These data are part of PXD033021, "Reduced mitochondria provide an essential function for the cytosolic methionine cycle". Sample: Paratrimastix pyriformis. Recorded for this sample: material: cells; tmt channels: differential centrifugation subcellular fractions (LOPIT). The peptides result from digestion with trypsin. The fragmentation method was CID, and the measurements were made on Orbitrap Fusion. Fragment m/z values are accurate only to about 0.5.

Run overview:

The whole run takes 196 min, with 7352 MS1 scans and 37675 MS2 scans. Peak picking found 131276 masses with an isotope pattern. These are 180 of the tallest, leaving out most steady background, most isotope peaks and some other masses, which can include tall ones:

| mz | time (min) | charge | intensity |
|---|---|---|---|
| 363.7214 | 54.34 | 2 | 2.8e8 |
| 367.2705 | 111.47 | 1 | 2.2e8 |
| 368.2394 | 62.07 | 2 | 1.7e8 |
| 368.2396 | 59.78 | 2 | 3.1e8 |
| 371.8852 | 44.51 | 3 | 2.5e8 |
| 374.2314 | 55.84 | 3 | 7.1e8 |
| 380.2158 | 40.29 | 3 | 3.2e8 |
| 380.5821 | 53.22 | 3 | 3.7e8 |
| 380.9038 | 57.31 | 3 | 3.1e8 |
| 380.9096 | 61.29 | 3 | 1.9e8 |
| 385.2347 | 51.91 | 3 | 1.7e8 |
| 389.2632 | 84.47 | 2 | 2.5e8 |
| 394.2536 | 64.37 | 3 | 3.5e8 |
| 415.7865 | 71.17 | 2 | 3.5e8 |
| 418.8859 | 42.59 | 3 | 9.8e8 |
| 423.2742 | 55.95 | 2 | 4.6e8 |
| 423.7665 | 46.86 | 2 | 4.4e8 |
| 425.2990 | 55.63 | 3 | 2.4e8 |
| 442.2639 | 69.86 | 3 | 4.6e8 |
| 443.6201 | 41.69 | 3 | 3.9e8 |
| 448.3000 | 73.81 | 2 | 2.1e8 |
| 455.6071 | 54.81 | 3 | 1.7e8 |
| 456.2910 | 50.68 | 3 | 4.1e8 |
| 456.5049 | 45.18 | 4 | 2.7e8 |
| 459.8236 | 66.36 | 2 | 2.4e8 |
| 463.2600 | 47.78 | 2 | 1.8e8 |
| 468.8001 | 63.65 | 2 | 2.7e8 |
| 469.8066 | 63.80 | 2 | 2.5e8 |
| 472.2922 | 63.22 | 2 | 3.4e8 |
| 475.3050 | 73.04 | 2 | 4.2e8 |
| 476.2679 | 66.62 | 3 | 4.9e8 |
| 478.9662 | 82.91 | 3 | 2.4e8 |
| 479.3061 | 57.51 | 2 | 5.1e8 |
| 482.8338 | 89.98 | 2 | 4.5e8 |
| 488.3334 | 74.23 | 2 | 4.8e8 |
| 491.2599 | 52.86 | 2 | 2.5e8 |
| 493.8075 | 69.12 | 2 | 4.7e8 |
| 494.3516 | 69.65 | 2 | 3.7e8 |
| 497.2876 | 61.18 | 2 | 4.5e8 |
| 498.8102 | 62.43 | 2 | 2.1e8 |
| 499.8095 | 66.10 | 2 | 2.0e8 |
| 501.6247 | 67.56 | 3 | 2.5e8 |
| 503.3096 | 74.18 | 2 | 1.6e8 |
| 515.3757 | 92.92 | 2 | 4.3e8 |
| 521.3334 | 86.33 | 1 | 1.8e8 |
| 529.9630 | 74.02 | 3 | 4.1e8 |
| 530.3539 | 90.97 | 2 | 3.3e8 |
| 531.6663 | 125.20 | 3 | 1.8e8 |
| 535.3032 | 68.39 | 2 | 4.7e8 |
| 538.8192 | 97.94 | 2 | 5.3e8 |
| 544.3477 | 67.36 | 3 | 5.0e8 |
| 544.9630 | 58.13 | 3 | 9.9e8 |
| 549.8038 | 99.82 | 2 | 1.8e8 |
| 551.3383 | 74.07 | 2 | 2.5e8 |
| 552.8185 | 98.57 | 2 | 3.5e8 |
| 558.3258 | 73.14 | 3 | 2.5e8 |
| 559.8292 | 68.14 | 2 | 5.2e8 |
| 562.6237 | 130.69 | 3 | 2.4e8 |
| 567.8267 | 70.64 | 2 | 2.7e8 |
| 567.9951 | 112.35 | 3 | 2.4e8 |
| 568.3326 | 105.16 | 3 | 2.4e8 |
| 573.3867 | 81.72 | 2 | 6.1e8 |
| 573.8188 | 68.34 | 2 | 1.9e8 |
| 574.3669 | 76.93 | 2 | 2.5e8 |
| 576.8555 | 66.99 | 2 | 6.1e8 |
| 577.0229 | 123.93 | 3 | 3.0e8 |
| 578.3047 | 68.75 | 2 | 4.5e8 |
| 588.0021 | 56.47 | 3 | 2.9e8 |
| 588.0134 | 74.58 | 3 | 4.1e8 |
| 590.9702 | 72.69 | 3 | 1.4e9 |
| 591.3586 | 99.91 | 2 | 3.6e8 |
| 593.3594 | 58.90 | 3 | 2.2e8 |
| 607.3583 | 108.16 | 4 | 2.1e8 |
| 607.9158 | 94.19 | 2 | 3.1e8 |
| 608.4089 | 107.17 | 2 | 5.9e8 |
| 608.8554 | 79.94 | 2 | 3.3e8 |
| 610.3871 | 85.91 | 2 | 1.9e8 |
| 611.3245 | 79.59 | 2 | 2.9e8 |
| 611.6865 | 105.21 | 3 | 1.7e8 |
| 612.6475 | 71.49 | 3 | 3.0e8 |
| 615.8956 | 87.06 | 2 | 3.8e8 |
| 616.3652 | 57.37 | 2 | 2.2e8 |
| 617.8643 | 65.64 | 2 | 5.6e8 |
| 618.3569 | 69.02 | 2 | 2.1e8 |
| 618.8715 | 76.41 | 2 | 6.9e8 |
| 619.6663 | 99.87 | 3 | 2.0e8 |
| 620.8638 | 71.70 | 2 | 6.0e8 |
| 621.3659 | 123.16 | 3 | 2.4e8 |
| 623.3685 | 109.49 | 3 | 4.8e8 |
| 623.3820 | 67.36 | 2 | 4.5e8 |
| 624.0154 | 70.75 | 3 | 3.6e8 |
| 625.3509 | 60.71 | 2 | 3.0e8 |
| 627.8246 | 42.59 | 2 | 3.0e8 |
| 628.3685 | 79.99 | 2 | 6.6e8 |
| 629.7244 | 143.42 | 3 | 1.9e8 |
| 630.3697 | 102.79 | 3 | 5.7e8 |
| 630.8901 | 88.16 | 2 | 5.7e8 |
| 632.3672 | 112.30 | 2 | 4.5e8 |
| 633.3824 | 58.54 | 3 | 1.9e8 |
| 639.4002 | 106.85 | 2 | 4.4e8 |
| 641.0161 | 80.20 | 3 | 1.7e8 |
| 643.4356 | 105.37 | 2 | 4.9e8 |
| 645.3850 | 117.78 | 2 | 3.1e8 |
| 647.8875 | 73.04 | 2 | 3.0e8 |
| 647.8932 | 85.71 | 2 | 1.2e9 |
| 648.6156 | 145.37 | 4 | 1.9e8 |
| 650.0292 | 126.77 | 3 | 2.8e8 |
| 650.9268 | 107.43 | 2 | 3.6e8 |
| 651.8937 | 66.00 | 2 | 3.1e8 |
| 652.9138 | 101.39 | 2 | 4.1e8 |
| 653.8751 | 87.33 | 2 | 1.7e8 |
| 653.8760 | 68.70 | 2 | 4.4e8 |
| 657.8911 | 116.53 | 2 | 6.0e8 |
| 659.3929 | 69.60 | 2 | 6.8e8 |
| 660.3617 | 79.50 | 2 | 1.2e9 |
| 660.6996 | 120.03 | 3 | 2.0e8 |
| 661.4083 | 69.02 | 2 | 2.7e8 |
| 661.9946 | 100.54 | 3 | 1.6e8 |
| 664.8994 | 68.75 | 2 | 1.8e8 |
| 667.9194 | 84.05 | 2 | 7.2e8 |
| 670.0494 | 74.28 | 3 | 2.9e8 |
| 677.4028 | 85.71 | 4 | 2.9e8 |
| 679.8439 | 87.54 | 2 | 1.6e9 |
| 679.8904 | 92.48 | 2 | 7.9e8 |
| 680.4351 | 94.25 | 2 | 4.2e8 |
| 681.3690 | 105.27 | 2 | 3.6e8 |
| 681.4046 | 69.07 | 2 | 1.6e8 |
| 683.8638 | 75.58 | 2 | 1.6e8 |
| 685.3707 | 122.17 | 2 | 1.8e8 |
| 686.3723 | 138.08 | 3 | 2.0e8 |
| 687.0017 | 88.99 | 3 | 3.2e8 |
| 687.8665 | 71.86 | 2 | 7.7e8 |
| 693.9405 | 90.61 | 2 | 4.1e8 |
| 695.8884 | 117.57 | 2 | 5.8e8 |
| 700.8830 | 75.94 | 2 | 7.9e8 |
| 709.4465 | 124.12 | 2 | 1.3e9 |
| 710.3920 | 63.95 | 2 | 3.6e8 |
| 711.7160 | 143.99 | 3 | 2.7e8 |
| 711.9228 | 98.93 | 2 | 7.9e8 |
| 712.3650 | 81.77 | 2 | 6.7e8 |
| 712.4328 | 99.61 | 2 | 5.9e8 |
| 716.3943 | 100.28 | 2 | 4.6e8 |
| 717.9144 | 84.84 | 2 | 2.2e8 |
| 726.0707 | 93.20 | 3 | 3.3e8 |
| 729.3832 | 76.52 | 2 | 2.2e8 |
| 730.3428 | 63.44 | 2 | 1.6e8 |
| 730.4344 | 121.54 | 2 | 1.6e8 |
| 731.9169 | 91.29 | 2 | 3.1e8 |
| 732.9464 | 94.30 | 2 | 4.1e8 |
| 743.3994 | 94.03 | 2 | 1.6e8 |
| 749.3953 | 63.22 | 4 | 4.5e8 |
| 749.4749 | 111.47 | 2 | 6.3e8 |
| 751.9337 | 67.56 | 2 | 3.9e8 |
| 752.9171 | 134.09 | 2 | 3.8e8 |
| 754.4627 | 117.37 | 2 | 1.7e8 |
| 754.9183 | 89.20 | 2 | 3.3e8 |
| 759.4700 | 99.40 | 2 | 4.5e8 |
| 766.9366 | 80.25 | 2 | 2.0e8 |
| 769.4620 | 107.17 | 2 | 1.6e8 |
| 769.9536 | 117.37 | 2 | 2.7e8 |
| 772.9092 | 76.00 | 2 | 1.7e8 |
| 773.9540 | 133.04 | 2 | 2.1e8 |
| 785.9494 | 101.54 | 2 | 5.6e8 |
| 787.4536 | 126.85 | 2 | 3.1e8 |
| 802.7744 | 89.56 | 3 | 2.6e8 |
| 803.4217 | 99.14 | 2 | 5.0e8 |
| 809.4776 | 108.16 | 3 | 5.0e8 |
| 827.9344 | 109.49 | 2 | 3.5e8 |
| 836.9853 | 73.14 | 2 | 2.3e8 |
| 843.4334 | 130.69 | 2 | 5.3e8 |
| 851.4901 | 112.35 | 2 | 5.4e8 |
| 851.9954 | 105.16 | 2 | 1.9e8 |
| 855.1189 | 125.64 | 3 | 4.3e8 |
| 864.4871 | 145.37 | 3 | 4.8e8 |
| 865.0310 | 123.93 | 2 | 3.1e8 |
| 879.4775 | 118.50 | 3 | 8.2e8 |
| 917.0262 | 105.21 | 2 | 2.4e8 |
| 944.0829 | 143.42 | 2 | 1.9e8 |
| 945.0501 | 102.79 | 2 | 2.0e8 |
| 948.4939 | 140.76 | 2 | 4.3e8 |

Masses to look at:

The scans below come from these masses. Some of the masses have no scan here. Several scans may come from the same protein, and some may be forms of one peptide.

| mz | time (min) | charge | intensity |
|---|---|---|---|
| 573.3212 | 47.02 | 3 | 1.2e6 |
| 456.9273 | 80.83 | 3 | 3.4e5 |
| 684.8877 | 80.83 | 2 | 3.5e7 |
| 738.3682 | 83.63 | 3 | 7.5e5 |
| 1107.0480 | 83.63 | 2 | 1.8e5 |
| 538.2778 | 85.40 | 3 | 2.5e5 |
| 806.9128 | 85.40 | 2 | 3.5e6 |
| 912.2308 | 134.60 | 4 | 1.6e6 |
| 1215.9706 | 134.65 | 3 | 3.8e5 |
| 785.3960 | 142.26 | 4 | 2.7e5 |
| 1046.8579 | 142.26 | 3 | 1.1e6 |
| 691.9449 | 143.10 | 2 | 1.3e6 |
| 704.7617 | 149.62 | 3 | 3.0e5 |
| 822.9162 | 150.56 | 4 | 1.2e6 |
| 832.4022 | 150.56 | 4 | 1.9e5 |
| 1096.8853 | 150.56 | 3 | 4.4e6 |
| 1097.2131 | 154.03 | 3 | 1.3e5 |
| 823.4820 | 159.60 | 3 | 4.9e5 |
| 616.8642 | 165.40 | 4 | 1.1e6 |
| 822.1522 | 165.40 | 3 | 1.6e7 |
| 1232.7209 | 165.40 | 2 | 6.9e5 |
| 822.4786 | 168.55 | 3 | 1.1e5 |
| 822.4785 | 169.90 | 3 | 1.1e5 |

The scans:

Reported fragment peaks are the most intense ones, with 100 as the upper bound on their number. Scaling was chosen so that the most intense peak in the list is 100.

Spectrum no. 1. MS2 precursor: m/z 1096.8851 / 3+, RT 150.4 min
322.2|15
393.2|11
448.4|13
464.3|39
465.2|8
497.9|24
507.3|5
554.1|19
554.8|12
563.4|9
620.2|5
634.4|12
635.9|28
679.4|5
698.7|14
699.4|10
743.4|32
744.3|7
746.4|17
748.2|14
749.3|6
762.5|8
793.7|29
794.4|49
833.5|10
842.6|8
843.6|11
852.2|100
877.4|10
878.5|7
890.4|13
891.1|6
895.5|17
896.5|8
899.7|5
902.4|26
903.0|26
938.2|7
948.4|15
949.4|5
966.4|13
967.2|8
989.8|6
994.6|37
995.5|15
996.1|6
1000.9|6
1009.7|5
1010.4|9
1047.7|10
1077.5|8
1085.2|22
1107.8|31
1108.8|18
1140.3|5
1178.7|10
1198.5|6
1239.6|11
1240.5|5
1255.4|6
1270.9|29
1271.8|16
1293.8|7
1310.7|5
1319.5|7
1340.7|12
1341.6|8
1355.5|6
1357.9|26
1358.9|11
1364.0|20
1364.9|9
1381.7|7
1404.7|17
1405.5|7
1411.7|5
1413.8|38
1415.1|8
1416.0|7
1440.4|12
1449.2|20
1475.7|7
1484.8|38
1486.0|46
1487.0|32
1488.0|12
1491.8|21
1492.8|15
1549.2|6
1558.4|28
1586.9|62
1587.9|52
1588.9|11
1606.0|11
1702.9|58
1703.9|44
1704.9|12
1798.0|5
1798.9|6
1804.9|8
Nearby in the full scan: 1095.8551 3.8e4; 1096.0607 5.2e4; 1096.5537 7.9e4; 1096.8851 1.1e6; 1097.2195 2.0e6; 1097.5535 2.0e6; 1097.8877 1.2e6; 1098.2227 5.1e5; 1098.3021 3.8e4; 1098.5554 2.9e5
Peptide candidates:
1) [TMT6plex]-YNIQFVLYSGATPNPTDTEADQAVAAFR, near certain, 99%
Fragment assignments: 852.2 -> y16^2, 1586.9 -> b12, 1702.9 -> y16, 1587.9 -> b12+i, 1486.0 -> b11, 1703.9 -> y16+i, 464.3 -> y4, 994.6 -> b6, 1487.0 -> b11+i, 1107.8 -> b7, 1270.9 -> b8, 635.9 -> b8^2, 1357.9 -> b9, 902.4 -> y17^2, 497.9 -> b6^2, 1491.8 -> y14, 1449.2 -> y27^2 or b25^2, 1364.0 -> b23^2, 1108.8 -> b7+i, 746.4 -> y14^2, 895.5 -> b5, 1271.8 -> b8+i, 948.4 -> b15^2, 1492.8 -> y14+i, 322.2 -> y2, 995.5 -> b6+i, 448.4 -> b5^2, 634.4 -> y6, 1358.9 -> b9+i, 393.2 -> y3 or b1, 1178.7 -> y11, 563.4 -> y5, 1010.4 -> y20^2, 762.5 -> y7, 896.5 -> b5+i, 1077.5 -> y10, 465.2 -> y4+i, 1293.8 -> y12, 938.2 -> y18^2, 989.8 -> b16-H2O^2, 1798.9 -> b14+i, 1255.4 -> b21-H2O^2, 899.7 -> b14^2, 1798.0 -> b14, 507.3 -> b2

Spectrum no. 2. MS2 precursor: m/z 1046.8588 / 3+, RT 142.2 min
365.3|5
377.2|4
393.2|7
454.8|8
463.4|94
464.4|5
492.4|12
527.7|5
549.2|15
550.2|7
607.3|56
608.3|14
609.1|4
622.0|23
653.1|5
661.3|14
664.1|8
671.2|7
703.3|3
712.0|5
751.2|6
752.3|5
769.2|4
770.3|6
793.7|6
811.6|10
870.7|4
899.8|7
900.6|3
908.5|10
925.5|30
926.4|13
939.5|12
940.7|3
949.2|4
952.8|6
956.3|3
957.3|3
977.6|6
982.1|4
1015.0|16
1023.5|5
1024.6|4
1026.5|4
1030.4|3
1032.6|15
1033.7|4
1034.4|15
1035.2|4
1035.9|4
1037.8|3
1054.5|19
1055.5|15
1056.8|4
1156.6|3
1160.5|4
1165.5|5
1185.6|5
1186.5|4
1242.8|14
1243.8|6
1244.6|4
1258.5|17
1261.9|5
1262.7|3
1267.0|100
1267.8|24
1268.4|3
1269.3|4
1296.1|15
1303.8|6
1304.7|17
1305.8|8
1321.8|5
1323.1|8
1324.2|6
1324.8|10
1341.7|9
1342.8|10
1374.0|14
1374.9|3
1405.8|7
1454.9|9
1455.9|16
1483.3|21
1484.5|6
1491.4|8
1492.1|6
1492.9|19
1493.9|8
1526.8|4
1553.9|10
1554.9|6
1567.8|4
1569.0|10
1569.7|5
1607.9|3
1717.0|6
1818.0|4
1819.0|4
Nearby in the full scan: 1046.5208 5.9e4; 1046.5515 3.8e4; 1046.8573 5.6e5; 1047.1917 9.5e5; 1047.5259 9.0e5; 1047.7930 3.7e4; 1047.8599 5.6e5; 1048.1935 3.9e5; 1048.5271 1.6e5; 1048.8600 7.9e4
Peptide candidates:
1) [TMT6plex]-YVDGFQDMGVLVYTPAIDGYRPYNR, near certain, 99%
Fragment assignments: 1267.0 -> y22^2, 463.4 -> y7^2, 607.3 -> b3, 925.5 -> y7, 622.0 -> b9^2, 1054.5 -> b7, 1304.7 -> y11-NH3, 1055.5 -> b7+i, 549.2 -> y4, 1296.1 -> b21^2, 1374.0 -> y24^2, 608.3 -> b3+i, 661.3 -> y11^2, 926.4 -> y7+i, 939.5 -> b6, 492.4 -> b2, 811.6 -> b5, 1553.9 -> b12, 908.5 -> y7-NH3, 1342.8 -> b10+i, 1341.7 -> b10, 1454.9 -> b11, 1305.8 -> y11-NH3+i, 393.2 -> b1, 550.2 -> y4+i, 1717.0 -> b13, 1554.9 -> b12+i, 977.6 -> y17^2, 365.3 -> a1, 1185.6 -> b8, 712.0 -> y12^2, 1321.8 -> y11, 1026.5 -> a7, 1818.0 -> b14, 1186.5 -> b8+i, 1819.0 -> b14+i, 1567.8 -> y13-H2O, 940.7 -> b6+i

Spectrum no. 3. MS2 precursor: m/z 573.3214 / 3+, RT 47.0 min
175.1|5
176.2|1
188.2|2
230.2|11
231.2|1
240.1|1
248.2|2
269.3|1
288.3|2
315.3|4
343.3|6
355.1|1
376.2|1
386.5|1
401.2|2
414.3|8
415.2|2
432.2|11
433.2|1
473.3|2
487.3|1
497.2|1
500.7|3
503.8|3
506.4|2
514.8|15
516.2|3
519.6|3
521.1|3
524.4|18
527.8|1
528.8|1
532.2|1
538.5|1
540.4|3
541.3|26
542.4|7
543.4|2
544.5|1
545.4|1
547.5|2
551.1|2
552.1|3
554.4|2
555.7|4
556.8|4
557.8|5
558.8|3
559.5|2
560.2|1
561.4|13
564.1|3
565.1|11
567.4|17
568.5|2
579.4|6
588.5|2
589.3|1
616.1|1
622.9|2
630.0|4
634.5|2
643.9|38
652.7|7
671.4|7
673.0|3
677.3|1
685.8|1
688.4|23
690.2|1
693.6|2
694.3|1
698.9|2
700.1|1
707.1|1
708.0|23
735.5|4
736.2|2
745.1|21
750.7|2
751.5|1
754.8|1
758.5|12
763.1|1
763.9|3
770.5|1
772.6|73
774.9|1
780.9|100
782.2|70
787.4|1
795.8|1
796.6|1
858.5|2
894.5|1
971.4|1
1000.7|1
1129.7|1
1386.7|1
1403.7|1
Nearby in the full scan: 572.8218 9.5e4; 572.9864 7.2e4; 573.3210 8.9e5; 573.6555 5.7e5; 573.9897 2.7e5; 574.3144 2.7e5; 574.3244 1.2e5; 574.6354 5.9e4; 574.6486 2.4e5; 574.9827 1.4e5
Peptide candidates:
1) [TMT6plex]-LAQEK[TMT6plex]EEQER, near certain, 99%
Fragment assignments: 772.6 -> b9^2, 643.9 -> b7^2, 708.0 -> b8^2, 688.4 -> y9^2, 524.4 -> b3-H2O or y6^2, 567.4 -> prec-H2O^3, 514.8 -> b5^2, 561.4 -> y4, 432.2 -> y3, 414.3 -> b2, 671.4 -> b4, 652.7 -> y8^2, 579.4 -> b6^2, 343.3 -> b1, 175.1 -> y1, 315.3 -> a1, 415.2 -> b2+i, 433.2 -> y3+i

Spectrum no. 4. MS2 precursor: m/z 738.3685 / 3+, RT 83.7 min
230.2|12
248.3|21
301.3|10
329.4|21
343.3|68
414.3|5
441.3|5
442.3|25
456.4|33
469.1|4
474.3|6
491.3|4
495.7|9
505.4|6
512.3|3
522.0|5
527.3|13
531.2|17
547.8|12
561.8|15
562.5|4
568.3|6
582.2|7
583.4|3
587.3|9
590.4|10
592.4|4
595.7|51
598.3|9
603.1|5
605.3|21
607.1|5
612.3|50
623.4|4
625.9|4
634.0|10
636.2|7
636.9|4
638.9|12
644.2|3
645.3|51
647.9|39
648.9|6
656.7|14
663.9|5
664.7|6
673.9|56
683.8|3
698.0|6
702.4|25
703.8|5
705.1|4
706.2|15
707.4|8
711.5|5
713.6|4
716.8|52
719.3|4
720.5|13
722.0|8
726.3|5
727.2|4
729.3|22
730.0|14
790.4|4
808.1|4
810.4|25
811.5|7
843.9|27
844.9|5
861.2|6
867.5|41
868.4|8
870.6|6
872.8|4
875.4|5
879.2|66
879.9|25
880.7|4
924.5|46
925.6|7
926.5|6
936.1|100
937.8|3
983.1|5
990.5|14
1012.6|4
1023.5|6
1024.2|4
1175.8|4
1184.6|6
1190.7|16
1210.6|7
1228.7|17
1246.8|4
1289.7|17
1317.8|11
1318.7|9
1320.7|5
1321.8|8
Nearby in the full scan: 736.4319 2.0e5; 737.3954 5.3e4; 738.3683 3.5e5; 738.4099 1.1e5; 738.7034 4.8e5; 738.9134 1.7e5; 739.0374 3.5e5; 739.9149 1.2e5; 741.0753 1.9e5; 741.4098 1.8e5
Peptide candidates:
1) [TMT6plex]-ASEDSAAEAEVGGPDAALPAR, near certain, 99%
Fragment assignments: 936.1 -> b18^2, 343.3 -> y3, 879.2 -> b17^2, 673.9 -> b12^2, 645.3 -> b11^2, 595.7 -> b10^2, 612.3 -> y13^2, 924.5 -> y10, 867.5 -> y9, 456.4 -> y4, 843.9 -> b16^2, 810.4 -> y8, 702.4 -> b13^2, 1289.7 -> b11, 1190.7 -> b10, 990.5 -> b8, 527.3 -> y5, 301.3 -> b1, 598.3 -> y6, 868.4 -> y9+i, 811.5 -> y8+i, 925.6 -> y10+i, 1023.5 -> y11, 790.4 -> b6, 719.3 -> b5, 713.6 -> y7

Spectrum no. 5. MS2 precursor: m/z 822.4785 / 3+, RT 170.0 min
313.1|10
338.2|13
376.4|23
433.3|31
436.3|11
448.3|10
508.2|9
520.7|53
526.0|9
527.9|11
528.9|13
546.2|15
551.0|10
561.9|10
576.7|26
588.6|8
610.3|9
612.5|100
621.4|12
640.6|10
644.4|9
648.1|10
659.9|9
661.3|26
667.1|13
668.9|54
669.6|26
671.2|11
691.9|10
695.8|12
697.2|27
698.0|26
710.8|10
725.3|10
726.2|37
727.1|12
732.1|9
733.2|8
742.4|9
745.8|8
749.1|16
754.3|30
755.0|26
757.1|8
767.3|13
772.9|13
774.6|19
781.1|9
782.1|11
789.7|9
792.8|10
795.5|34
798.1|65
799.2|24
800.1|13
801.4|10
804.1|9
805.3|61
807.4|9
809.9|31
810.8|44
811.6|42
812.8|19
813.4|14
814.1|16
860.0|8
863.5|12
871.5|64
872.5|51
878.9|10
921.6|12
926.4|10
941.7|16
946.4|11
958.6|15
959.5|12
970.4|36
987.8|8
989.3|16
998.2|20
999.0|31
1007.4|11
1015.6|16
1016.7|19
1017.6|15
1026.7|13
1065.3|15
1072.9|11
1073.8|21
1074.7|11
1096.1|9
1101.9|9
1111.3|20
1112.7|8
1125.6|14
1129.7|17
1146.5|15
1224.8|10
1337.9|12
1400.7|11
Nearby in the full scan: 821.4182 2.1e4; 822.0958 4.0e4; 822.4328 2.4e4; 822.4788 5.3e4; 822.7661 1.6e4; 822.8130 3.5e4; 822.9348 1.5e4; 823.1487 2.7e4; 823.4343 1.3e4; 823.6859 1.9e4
Peptide candidates:
1) [TMT6plex]-ALNPN[Deamidated]WILAIGGGSPIDLGK[TMT6plex], toss-up, 55%
2) [TMT6plex]-ALN[Deamidated]PNWILAIGGGSPIDLGK[TMT6plex], toss-up, 40%
Positional isomers that this scan does not fully resolve.
Fragment assignments for the leading candidate: 612.5 -> b9^2, 798.1 -> b14^2, 871.5 -> y6, 668.9 -> b10^2, 726.2 -> b12^2, 433.3 -> y2, 754.3 -> b13^2, 661.3 -> y4, 376.4 -> y1, 774.6 -> y5, 1129.7 -> y10, 1015.6 -> y8, 958.6 -> y7, 546.2 -> y3, 1026.7 -> y18^2, 863.5 -> y15^2, 926.4 -> b6

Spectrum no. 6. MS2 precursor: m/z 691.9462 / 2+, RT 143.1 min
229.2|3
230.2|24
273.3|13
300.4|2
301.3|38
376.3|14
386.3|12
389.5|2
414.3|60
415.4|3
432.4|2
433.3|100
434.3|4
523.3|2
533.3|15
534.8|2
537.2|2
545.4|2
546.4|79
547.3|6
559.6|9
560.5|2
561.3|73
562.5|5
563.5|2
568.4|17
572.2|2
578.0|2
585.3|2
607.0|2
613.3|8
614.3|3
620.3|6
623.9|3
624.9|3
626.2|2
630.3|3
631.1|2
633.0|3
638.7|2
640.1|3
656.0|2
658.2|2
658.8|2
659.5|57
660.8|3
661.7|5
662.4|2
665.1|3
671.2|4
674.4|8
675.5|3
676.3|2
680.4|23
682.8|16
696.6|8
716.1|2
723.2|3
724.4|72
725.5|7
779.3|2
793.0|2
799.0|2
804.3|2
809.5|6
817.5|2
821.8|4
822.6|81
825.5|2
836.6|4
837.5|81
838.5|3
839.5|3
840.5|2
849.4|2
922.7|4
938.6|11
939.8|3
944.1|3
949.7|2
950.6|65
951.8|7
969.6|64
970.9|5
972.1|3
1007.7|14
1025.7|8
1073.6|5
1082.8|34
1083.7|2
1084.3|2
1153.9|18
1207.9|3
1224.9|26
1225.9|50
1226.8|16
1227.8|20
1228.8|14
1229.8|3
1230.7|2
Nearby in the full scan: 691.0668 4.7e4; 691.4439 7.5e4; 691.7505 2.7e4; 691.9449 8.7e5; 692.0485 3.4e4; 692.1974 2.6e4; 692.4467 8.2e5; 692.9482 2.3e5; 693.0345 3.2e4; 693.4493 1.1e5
Peptide candidates:
1) [TMT6plex]-ALFYLLGK[TMT6plex], near certain, 99%
Fragment assignments: 433.3 -> y2, 822.6 -> y5, 837.5 -> b5, 546.4 -> y3, 561.3 -> b3, 724.4 -> b4, 950.6 -> b6, 969.6 -> y6, 414.3 -> b2, 659.5 -> y4, 301.3 -> b1, 1082.8 -> y7, 682.8 -> prec-H2O^2, 533.3 -> a3, 376.3 -> y1, 1007.7 -> b7, 273.3 -> a1, 386.3 -> a2, 725.5 -> b4+i, 951.8 -> b6+i, 809.5 -> a5, 547.3 -> y3+i, 562.5 -> b3+i, 434.3 -> y2+i, 838.5 -> b5+i, 1083.7 -> y7+i

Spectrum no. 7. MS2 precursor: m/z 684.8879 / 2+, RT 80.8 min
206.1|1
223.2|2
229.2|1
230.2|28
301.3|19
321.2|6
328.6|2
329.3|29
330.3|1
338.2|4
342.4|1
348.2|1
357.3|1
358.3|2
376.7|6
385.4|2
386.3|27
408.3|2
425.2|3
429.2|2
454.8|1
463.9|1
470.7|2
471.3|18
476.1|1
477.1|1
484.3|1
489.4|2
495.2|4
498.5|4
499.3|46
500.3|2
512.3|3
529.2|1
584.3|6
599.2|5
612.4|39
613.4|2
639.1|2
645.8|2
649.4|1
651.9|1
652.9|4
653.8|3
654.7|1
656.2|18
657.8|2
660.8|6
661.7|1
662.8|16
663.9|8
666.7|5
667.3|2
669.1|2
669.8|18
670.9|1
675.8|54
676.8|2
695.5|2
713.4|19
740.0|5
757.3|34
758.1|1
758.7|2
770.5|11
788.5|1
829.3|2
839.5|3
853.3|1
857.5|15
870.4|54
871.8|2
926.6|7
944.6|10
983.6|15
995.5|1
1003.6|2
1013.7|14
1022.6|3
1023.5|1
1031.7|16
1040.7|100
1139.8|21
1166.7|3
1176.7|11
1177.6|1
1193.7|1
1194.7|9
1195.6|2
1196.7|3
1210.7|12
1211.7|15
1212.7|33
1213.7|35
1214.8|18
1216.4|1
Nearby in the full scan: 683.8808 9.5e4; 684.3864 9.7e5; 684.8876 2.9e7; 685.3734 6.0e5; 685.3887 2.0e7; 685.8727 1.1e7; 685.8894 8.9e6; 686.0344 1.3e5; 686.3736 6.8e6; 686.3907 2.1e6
Peptide candidates:
1) [TMT6plex]-VGIITGSSSYR, near certain, 99%
Fragment assignments: 1040.7 -> y10, 675.8 -> prec-H2O^2, 870.4 -> y8, 499.3 -> b3, 612.4 -> b4, 757.3 -> y7, 329.3 -> b1, 386.3 -> b2, 713.4 -> b5, 301.3 -> a1, 471.3 -> a3, 656.2 -> y6, 1031.7 -> b9, 983.6 -> y9, 857.5 -> b7, 1013.7 -> b9-H2O, 1176.7 -> b10-H2O, 770.5 -> b6, 944.6 -> b8, 1194.7 -> b10, 926.6 -> b8-H2O, 321.2 -> y2-NH3, 584.3 -> a4, 599.2 -> y5, 338.2 -> y2, 495.2 -> y4-NH3, 512.3 -> y4, 1022.6 -> y10-H2O, 839.5 -> b7-H2O, 1166.7 -> a10, 425.2 -> y3, 500.3 -> b3+i, 408.3 -> y3-NH3, 1195.6 -> b10+i, 1003.6 -> a9, 639.1 -> y6-NH3, 613.4 -> b4+i, 1177.6 -> b10-H2O+i

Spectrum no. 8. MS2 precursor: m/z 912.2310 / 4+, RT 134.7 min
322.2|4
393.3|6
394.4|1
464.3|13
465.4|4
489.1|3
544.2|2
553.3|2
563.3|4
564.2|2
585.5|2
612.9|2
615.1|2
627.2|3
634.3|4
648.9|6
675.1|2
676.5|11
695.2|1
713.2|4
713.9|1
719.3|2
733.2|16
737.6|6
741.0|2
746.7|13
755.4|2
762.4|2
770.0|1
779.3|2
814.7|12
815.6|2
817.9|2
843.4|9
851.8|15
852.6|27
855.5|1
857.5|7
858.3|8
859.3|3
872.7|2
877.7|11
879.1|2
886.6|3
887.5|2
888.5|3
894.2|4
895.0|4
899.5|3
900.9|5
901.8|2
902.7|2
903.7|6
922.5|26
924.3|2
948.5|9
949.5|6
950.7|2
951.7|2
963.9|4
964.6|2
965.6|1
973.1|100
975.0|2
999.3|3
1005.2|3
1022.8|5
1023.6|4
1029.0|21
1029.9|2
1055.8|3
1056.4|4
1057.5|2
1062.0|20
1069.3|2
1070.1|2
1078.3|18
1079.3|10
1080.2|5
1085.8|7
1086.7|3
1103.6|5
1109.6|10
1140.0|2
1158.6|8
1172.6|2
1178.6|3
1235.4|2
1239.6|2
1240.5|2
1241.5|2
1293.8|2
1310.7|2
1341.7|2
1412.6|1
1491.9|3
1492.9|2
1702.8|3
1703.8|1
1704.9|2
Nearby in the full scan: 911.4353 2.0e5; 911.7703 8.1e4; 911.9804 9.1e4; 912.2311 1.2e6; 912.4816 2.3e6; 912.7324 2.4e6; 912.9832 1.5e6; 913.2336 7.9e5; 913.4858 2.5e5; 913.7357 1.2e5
Compared with scan 1, the neutral mass is about 357.26 Da heavier. The peaks in common include scan 1's y5, y6, y11, y12, y14, y14^2, y16 and y16^2. Shifted by that mass, divided by the ion's charge: scan 1's b5^2 to 627.2 (b6^2 here), b6^2 to 676.5 (b7^2 here), b8^2 to 814.7 (b9^2 here), b14^2 to 1078.3 (b15^2 here).
Peptide candidates:
1) [TMT6plex]-K[TMT6plex]YNIQFVLYSGATPNPTDTEADQAVAAFR, near certain, 99%
Fragment assignments: 922.5 -> b12^2, 1078.3 -> b15^2, 733.2 -> b8^2, 851.8 -> y16^2, 464.3 -> y4, 746.7 -> y14^2, 814.7 -> b9^2, 676.5 -> b7^2, 877.7 -> y8, 948.5 -> y9, 843.4 -> y16-H2O^2 or y16-NH3^2, 393.3 -> y3, 949.5 -> y9+i, 634.3 -> y6, 322.2 -> y2, 563.3 -> y5, 465.4 -> y4+i, 1178.6 -> y11, 886.6 -> b11^2, 627.2 -> b6^2, 1702.8 -> y16, 1491.9 -> y14, 1293.8 -> y12, 1492.9 -> y14+i, 564.2 -> y5+i, 394.4 -> y3+i, 1703.8 -> y16+i

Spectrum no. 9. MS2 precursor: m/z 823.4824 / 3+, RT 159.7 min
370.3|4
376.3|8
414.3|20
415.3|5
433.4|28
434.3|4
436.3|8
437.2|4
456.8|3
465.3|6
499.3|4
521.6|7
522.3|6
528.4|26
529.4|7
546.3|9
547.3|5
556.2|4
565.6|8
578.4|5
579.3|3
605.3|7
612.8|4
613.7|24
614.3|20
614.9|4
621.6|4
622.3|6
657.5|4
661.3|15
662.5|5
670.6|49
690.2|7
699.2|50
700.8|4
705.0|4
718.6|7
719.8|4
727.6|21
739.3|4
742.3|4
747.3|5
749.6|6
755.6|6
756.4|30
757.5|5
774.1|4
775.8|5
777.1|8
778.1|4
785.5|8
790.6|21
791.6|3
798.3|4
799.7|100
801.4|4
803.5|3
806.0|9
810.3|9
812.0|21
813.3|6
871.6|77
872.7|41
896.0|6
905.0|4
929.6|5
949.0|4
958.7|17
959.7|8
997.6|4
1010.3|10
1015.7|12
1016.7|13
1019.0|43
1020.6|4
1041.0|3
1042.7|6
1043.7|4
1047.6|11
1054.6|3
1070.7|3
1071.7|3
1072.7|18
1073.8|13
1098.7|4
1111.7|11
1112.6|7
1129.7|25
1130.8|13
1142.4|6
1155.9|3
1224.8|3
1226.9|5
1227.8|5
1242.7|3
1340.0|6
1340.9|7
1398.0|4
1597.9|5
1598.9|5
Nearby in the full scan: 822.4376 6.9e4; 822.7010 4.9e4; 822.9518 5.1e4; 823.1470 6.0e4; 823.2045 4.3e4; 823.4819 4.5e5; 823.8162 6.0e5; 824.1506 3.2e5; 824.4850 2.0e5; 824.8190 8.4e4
Peptide candidates:
1) [TMT6plex]-ALNPNW[Trp->Kynurenin]ILAIGGGSPIDLGK[TMT6plex], very likely, 90%
Fragment assignments: 799.7 -> b14^2, 871.6 -> y6, 699.2 -> b11^2, 670.6 -> b10^2, 1019.0 -> b18^2, 872.7 -> y6+i, 756.4 -> b13^2 or y5-H2O, 433.4 -> y2, 528.4 -> b3, 1129.7 -> y10, 790.6 -> b14-H2O^2, 727.6 -> b12^2, 414.3 -> b2, 1072.7 -> y9, 958.7 -> y7, 661.3 -> y4 or b10-H2O^2, 1130.8 -> y10+i, 1073.8 -> y9+i, 1015.7 -> y8, 1111.7 -> y10-H2O, 546.3 -> y3, 376.3 -> y1, 959.7 -> y7+i, 1112.6 -> y10-H2O+i, 1042.7 -> b7, 1340.0 -> b10, 1597.9 -> b14, 1598.9 -> b14+i, 1226.9 -> b9, 1227.8 -> b9+i, 929.6 -> b6, 415.3 -> b2+i, 657.5 -> y12^2, 1043.7 -> b7+i, 434.3 -> y2+i, 1054.6 -> y9-H2O, 1242.7 -> y11, 1155.9 -> b8

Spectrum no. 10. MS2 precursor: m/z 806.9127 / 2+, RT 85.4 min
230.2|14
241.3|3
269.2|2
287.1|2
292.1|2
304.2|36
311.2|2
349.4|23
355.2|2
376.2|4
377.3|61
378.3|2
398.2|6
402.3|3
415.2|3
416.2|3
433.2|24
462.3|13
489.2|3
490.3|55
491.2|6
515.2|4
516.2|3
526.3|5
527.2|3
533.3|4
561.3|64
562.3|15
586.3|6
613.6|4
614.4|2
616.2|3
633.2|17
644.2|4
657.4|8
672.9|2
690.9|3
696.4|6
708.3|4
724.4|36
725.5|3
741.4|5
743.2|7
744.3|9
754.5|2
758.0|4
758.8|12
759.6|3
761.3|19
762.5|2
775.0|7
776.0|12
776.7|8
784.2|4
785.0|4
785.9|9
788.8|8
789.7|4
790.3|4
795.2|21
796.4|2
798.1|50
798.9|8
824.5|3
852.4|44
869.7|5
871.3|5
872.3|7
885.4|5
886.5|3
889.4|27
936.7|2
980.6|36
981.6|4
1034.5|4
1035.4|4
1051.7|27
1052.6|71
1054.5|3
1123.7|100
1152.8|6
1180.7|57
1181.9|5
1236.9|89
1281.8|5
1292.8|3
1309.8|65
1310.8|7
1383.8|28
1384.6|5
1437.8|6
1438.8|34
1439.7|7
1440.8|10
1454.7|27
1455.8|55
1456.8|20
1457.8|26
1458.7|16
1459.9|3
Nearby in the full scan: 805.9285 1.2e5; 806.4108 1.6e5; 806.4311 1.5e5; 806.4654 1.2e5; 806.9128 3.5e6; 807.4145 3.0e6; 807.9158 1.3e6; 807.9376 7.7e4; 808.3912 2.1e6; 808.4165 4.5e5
Peptide candidates:
1) [TMT6plex]-FLAYQQAEEER, near certain, 99%
Fragment assignments: 1123.7 -> y9, 1236.9 -> y10, 1052.6 -> y8, 1309.8 -> b9, 561.3 -> b3, 377.3 -> b1, 1180.7 -> b8, 490.3 -> b2, 798.1 -> prec-H2O^2, 852.4 -> b5, 304.2 -> y2, 980.6 -> b6, 724.4 -> b4, 1438.8 -> b10, 889.4 -> y7, 1051.7 -> b7, 433.2 -> y3, 349.4 -> a1, 761.3 -> y6, 633.2 -> y5, 462.3 -> a2, 744.3 -> y6-NH3, 872.3 -> y7-NH3, 1439.7 -> b10+i, 1310.8 -> b9+i, 696.4 -> a4, 491.2 -> b2+i, 1181.9 -> b8+i, 981.6 -> b6+i, 1035.4 -> y8-NH3, 533.3 -> a3, 415.2 -> y3-H2O, 725.5 -> b4+i, 1292.8 -> b9-NH3, 616.2 -> y5-NH3, 287.1 -> y2-NH3, 378.3 -> b1+i

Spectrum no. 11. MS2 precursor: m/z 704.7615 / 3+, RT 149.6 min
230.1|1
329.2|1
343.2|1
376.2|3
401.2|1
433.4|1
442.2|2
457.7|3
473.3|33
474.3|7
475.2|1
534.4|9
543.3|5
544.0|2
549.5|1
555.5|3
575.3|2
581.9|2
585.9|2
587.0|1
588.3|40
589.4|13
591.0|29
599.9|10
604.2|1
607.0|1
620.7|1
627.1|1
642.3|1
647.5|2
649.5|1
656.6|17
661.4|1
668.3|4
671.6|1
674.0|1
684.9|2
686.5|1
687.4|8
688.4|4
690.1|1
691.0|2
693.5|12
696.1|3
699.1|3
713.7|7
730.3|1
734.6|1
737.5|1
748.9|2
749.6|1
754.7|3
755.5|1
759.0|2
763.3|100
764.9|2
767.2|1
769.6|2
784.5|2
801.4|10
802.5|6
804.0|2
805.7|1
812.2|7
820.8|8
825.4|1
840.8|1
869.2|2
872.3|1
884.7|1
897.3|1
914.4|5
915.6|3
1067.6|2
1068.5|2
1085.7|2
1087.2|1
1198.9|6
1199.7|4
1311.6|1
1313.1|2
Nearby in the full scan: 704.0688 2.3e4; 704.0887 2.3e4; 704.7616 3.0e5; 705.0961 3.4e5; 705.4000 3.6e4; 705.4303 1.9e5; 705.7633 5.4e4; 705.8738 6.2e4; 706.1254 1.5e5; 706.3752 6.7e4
Peptide candidates:
1) [TMT6plex]-LLVLTDNSILNVDPK[TMT6plex], near certain, 99%
Fragment assignments: 763.3 -> b12^2, 588.3 -> y3, 473.3 -> y2, 591.0 -> b9-H2O^2, 656.6 -> b10^2, 589.4 -> y3+i, 801.4 -> y5, 599.9 -> b9^2, 534.4 -> b8-H2O^2, 687.4 -> y4, 474.3 -> y2+i, 802.5 -> y5+i, 543.3 -> b8^2, 914.4 -> y6, 688.4 -> y4+i, 915.6 -> y6+i, 376.2 -> y1, 555.5 -> b3, 457.7 -> y6^2, 1085.7 -> b8, 647.5 -> b10-H2O^2, 1068.5 -> b8-NH3, 1067.6 -> b8-H2O

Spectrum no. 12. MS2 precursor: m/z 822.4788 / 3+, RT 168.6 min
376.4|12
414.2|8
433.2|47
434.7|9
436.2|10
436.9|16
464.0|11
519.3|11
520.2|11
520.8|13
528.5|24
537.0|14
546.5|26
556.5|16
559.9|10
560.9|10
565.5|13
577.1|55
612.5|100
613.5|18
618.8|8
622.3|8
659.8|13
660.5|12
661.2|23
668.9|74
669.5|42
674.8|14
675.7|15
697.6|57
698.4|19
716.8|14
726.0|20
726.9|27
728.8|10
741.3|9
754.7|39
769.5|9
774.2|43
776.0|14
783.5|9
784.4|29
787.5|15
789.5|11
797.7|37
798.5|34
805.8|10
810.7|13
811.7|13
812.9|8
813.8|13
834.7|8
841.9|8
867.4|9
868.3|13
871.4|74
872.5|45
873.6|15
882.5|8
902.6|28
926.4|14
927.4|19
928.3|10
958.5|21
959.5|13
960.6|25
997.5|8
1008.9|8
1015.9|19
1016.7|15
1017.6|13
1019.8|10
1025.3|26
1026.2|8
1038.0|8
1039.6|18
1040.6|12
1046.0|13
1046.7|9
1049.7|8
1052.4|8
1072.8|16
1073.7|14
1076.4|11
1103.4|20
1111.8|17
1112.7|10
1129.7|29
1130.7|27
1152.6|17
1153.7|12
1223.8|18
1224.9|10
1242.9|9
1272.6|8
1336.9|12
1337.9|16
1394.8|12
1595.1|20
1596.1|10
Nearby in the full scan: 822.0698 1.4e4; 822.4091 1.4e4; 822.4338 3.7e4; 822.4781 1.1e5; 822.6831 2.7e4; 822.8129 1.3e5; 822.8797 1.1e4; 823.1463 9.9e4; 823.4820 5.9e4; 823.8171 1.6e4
Against scan 9, this peptide measures about 3.01 Da lighter. Recurring here: that scan's b2, y1, y2, y3, y6, y7, y10 and y11. Moved by the same mass: that scan's b6 to 926.4, b7 to 1039.6, b8 to 1152.6, b9 to 1223.8, b10 to 1336.9.
Peptide candidates:
1) [TMT6plex]-ALNPN[Deamidated]WILAIGGGSPIDLGK[TMT6plex], likely, 70%
2) [TMT6plex]-ALN[Deamidated]PNWILAIGGGSPIDLGK[TMT6plex], long shot, 25%
Positional isomers that this scan does not fully resolve.
Fragment assignments for the leading candidate: 612.5 -> b9^2, 668.9 -> b10^2, 871.4 -> y6, 697.6 -> b11^2, 577.1 -> b8^2, 433.2 -> y2, 872.5 -> y6+i, 774.2 -> y5, 754.7 -> b13^2, 797.7 -> b14^2, 1129.7 -> y10, 546.5 -> y3, 960.6 -> b17^2 or y17-H2O^2, 661.2 -> y4, 958.5 -> y7, 726.0 -> b12^2, 1039.6 -> b7, 1223.8 -> b9, 1152.6 -> b8, 537.0 -> y9^2, 926.4 -> b6, 959.5 -> y7+i, 565.5 -> y10^2, 1153.7 -> b8+i, 1336.9 -> b10, 1040.6 -> b7+i, 376.4 -> y1, 1224.9 -> b9+i, 1242.9 -> y11, 414.2 -> b2, 997.5 -> y8-H2O

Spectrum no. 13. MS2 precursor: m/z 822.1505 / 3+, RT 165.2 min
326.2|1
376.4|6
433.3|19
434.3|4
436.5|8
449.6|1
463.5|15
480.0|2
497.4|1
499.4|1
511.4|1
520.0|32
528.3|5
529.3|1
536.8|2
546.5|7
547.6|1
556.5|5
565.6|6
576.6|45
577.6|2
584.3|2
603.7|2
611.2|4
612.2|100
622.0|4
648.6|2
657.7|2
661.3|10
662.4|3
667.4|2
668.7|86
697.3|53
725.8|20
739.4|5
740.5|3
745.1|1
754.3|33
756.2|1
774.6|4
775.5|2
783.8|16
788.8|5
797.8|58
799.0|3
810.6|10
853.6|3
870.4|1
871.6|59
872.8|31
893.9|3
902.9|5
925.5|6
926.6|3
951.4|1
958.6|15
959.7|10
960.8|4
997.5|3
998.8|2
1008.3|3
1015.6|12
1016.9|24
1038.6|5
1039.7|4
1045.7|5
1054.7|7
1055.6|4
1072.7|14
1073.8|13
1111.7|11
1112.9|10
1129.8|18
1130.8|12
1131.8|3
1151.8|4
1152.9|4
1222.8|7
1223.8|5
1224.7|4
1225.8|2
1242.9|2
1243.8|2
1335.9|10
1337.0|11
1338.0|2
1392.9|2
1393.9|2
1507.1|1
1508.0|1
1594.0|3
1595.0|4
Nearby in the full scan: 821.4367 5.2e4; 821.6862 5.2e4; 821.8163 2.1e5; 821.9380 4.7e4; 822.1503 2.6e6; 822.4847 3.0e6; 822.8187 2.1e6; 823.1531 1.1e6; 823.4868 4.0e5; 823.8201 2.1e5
Relative to scan 9, the neutral mass is about 4.00 Da lighter. The peaks in common include scan 9's y2, y3, y6, y7, y8, y9, y10 and y11. Moved by the same mass: scan 9's b6 to 925.5, b7 to 1038.6, b8 to 1151.8, b9 to 1222.8, b10 to 1335.9.
Peptide candidates:
1) [TMT6plex]-ALNPNWILAIGGGSPIDLGK[TMT6plex], near certain, 99%
Fragment assignments: 612.2 -> b9^2, 668.7 -> b10^2, 871.6 -> y6, 797.8 -> b14^2, 697.3 -> b11^2, 576.6 -> b8^2, 754.3 -> b13^2, 520.0 -> b7^2, 872.8 -> y6+i, 1016.9 -> b18^2, 725.8 -> b12^2, 433.3 -> y2, 1129.8 -> y10, 958.6 -> y7, 463.5 -> b6^2, 1072.7 -> y9, 1130.8 -> y10+i, 1015.6 -> y8, 1111.7 -> y10-H2O, 1337.0 -> b10+i, 1335.9 -> b10, 959.7 -> y7+i, 661.3 -> y4, 1112.9 -> y10-H2O+i, 436.5 -> y6^2, 1054.7 -> y9-H2O, 1222.8 -> b9, 546.5 -> y3, 565.6 -> y10^2, 925.5 -> b6, 376.4 -> y1, 739.4 -> b5, 528.3 -> b3, 1038.6 -> b7, 1223.8 -> b9+i, 556.5 -> y10-H2O^2, 622.0 -> y11^2, 434.3 -> y2+i, 1039.7 -> b7+i, 774.6 -> y5, 1151.8 -> b8, 662.4 -> y4+i, 740.5 -> b5+i, 926.6 -> b6+i, 853.6 -> y6-H2O, 997.5 -> y8-H2O, 1594.0 -> b14, 480.0 -> y7^2, 775.5 -> y5+i, 1392.9 -> b11, 1242.9 -> y11, 1393.9 -> b11+i, 1243.8 -> y11+i, 547.6 -> y3+i, 529.3 -> b3+i

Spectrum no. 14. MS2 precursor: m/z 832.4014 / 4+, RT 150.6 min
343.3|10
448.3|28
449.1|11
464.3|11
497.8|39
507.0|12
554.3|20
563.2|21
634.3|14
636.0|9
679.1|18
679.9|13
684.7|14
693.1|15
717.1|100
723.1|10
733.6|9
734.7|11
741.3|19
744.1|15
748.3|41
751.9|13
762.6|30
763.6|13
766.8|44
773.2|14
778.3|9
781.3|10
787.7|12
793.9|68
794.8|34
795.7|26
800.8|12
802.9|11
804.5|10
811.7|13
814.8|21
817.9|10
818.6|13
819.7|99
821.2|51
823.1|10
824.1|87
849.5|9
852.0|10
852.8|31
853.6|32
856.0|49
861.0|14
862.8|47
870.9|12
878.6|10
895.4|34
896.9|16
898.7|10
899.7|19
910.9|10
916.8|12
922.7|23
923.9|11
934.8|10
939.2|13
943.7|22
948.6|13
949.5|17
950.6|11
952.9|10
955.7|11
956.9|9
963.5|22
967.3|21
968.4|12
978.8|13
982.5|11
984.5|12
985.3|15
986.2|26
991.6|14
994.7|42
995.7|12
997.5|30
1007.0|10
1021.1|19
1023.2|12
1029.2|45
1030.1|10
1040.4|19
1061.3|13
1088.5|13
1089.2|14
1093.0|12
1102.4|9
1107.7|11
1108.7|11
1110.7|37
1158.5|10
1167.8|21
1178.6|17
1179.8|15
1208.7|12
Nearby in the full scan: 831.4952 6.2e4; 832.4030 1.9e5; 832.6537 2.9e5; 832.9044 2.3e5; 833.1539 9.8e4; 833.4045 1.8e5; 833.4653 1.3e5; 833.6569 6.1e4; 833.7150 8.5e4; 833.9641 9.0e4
Relative to scan 1, this peptide measures about 37.94 Da heavier. Recurring here: that scan's b5, b14^2, y4, y5, y6 and y7. Shifted by that mass, divided by the ion's charge: scan 1's y16^2 to 870.9, y18^2 to 956.9, y20^2 to 1029.2.
Peptide candidates:
1) [TMT6plex]-YNIQFVLYSGATPNPTDTEADQAVAAFR with a calcium ion in place of two protons (+37.947 Da); the site is not settled, very likely, 90%
Fragment assignments: 1029.2 -> y20^2, 748.3 -> b4, 1110.7 -> y21^2, 895.4 -> b5, 762.6 -> y7, 986.2 -> y9, 563.2 -> y5, 899.7 -> b14^2, 985.3 -> y19^2, 634.3 -> y6, 763.6 -> y7+i, 870.9 -> y16^2, 464.3 -> y4, 956.9 -> y18^2

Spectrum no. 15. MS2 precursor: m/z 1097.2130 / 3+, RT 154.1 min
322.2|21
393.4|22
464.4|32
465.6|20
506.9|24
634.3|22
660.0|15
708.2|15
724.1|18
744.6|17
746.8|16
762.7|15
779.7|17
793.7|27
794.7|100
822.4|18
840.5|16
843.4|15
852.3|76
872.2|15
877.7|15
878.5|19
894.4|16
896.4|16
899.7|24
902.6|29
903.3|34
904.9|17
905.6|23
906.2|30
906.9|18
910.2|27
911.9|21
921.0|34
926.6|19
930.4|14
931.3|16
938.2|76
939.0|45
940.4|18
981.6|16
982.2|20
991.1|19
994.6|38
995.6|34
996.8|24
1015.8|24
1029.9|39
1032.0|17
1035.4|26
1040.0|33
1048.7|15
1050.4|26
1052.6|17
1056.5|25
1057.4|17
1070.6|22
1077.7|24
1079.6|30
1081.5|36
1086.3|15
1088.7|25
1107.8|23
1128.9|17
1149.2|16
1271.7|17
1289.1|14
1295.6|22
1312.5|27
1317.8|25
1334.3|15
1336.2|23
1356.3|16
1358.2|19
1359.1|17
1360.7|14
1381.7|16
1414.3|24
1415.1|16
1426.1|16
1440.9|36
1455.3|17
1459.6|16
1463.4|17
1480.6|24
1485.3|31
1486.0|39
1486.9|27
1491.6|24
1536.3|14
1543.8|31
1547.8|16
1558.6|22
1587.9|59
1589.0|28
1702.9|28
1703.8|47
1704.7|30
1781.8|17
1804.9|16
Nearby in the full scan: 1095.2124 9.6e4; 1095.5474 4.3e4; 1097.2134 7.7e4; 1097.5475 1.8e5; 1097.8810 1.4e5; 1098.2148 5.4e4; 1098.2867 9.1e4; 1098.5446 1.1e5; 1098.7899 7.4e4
Peptide candidates:
1) [TMT6plex]-YNIQ[Deamidated]FVLYSGATPNPTDTEADQAVAAFR, long shot, 30%
2) [TMT6plex]-YN[Deamidated]IQFVLYSGATPNPTDTEADQAVAAFR, long shot, 30%
3) [TMT6plex]-YNIQFVLYSGATPN[Deamidated]PTDTEADQAVAAFR, long shot, 25%
Positional isomers that this scan does not fully resolve.
Fragment assignments for the leading candidate: 794.7 -> b12^2 or y15-H2O^2, 852.3 -> y16^2, 938.2 -> y18^2, 1587.9 -> b12, 464.4 -> y4, 902.6 -> y17^2, 1589.0 -> b12+i, 1702.9 -> y16, 1056.5 -> b17^2, 1077.7 -> y10, 393.4 -> b1 or y3, 1558.6 -> b27^2, 634.3 -> y6, 322.2 -> y2, 1271.7 -> b8, 746.8 -> y14^2

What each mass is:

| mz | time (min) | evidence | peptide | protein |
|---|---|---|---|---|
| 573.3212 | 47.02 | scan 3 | [TMT6plex]-LAQEK[TMT6plex]EEQER | Uncharacterized protein (A0ABQ8UGD1) |
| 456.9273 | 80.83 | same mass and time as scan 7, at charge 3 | [TMT6plex]-VGIITGSSSYR | Long-chain primary alcohol dehydrogenase AdhA (A0ABQ8UM26) |
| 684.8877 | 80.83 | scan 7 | [TMT6plex]-VGIITGSSSYR | Long-chain primary alcohol dehydrogenase AdhA (A0ABQ8UM26) |
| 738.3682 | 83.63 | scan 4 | [TMT6plex]-ASEDSAAEAEVGGPDAALPAR | Uncharacterized protein (A0ABQ8U6V1) |
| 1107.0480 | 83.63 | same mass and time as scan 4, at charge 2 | [TMT6plex]-ASEDSAAEAEVGGPDAALPAR | Uncharacterized protein (A0ABQ8U6V1) |
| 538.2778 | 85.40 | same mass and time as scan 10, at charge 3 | [TMT6plex]-FLAYQQAEEER | Uncharacterized protein (A0ABQ8UGD1) |
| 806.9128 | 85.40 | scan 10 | [TMT6plex]-FLAYQQAEEER | Uncharacterized protein (A0ABQ8UGD1) |
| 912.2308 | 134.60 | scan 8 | [TMT6plex]-K[TMT6plex]YNIQFVLYSGATPNPTDTEADQAVAAFR | Long-chain primary alcohol dehydrogenase AdhA (A0ABQ8UM26) |
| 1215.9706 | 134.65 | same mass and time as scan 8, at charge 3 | [TMT6plex]-K[TMT6plex]YNIQFVLYSGATPNPTDTEADQAVAAFR | Long-chain primary alcohol dehydrogenase AdhA (A0ABQ8UM26) |
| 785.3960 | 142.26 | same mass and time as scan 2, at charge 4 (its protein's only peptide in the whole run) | [TMT6plex]-YVDGFQDMGVLVYTPAIDGYRPYNR | Enhancer of rudimentary (A0ABQ8URT9) (rests on one peptide) |
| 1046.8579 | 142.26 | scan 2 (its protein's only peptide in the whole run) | [TMT6plex]-YVDGFQDMGVLVYTPAIDGYRPYNR | Enhancer of rudimentary (A0ABQ8URT9) (rests on one peptide) |
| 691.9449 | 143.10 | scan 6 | [TMT6plex]-ALFYLLGK[TMT6plex] | Uncharacterized protein (A0ABQ8UGD1) |
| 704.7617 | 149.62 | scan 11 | [TMT6plex]-LLVLTDNSILNVDPK[TMT6plex] | Uncharacterized protein (A0ABQ8U6V1) |
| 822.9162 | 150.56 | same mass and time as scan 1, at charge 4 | [TMT6plex]-YNIQFVLYSGATPNPTDTEADQAVAAFR | Long-chain primary alcohol dehydrogenase AdhA (A0ABQ8UM26) |
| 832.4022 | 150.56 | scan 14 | [TMT6plex]-YNIQFVLYSGATPNPTDTEADQAVAAFR and a calcium ion in place of two protons (+37.947 Da), position not fixed by the fragments | Long-chain primary alcohol dehydrogenase AdhA (A0ABQ8UM26) |
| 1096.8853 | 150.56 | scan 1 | [TMT6plex]-YNIQFVLYSGATPNPTDTEADQAVAAFR | Long-chain primary alcohol dehydrogenase AdhA (A0ABQ8UM26) |
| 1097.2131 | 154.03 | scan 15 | [TMT6plex]-YNIQ[Deamidated]FVLYSGATPNPTDTEADQAVAAFR (site uncertain) | Long-chain primary alcohol dehydrogenase AdhA (A0ABQ8UM26) |
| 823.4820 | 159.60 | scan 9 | [TMT6plex]-ALNPNW[Trp->Kynurenin]ILAIGGGSPIDLGK[TMT6plex] | Long-chain primary alcohol dehydrogenase AdhA (A0ABQ8UM26) |
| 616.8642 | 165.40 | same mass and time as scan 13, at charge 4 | [TMT6plex]-ALNPNWILAIGGGSPIDLGK[TMT6plex] | Long-chain primary alcohol dehydrogenase AdhA (A0ABQ8UM26) |
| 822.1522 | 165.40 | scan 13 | [TMT6plex]-ALNPNWILAIGGGSPIDLGK[TMT6plex] | Long-chain primary alcohol dehydrogenase AdhA (A0ABQ8UM26) |
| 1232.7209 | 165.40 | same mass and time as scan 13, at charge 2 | [TMT6plex]-ALNPNWILAIGGGSPIDLGK[TMT6plex] | Long-chain primary alcohol dehydrogenase AdhA (A0ABQ8UM26) |
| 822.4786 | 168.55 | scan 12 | [TMT6plex]-ALNPN[Deamidated]WILAIGGGSPIDLGK[TMT6plex] (site uncertain) | Long-chain primary alcohol dehydrogenase AdhA (A0ABQ8UM26) |
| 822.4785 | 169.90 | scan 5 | [TMT6plex]-ALNPN[Deamidated]WILAIGGGSPIDLGK[TMT6plex] (site uncertain) | Long-chain primary alcohol dehydrogenase AdhA (A0ABQ8UM26) |

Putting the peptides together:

- Scans 1, 5, 7, 8, 9, 12, 13, 14 and 15: 4 peptides of Long-chain primary alcohol dehydrogenase AdhA (PAPYR_3614, A0ABQ8UM26). These scans cover residues 59-69 and 83-131 of its 420 residues.
- Scans 3, 6 and 10: 3 peptides of Uncharacterized protein (PAPYR_6005, A0ABQ8UGD1). These scans cover residues 78-87, 101-111 and 190-197 of its 327 residues.
- Scans 4 and 11: 2 peptides of Uncharacterized protein (PAPYR_10025, A0ABQ8U6V1). These scans cover residues 245-265 and 402-416 of its 625 residues.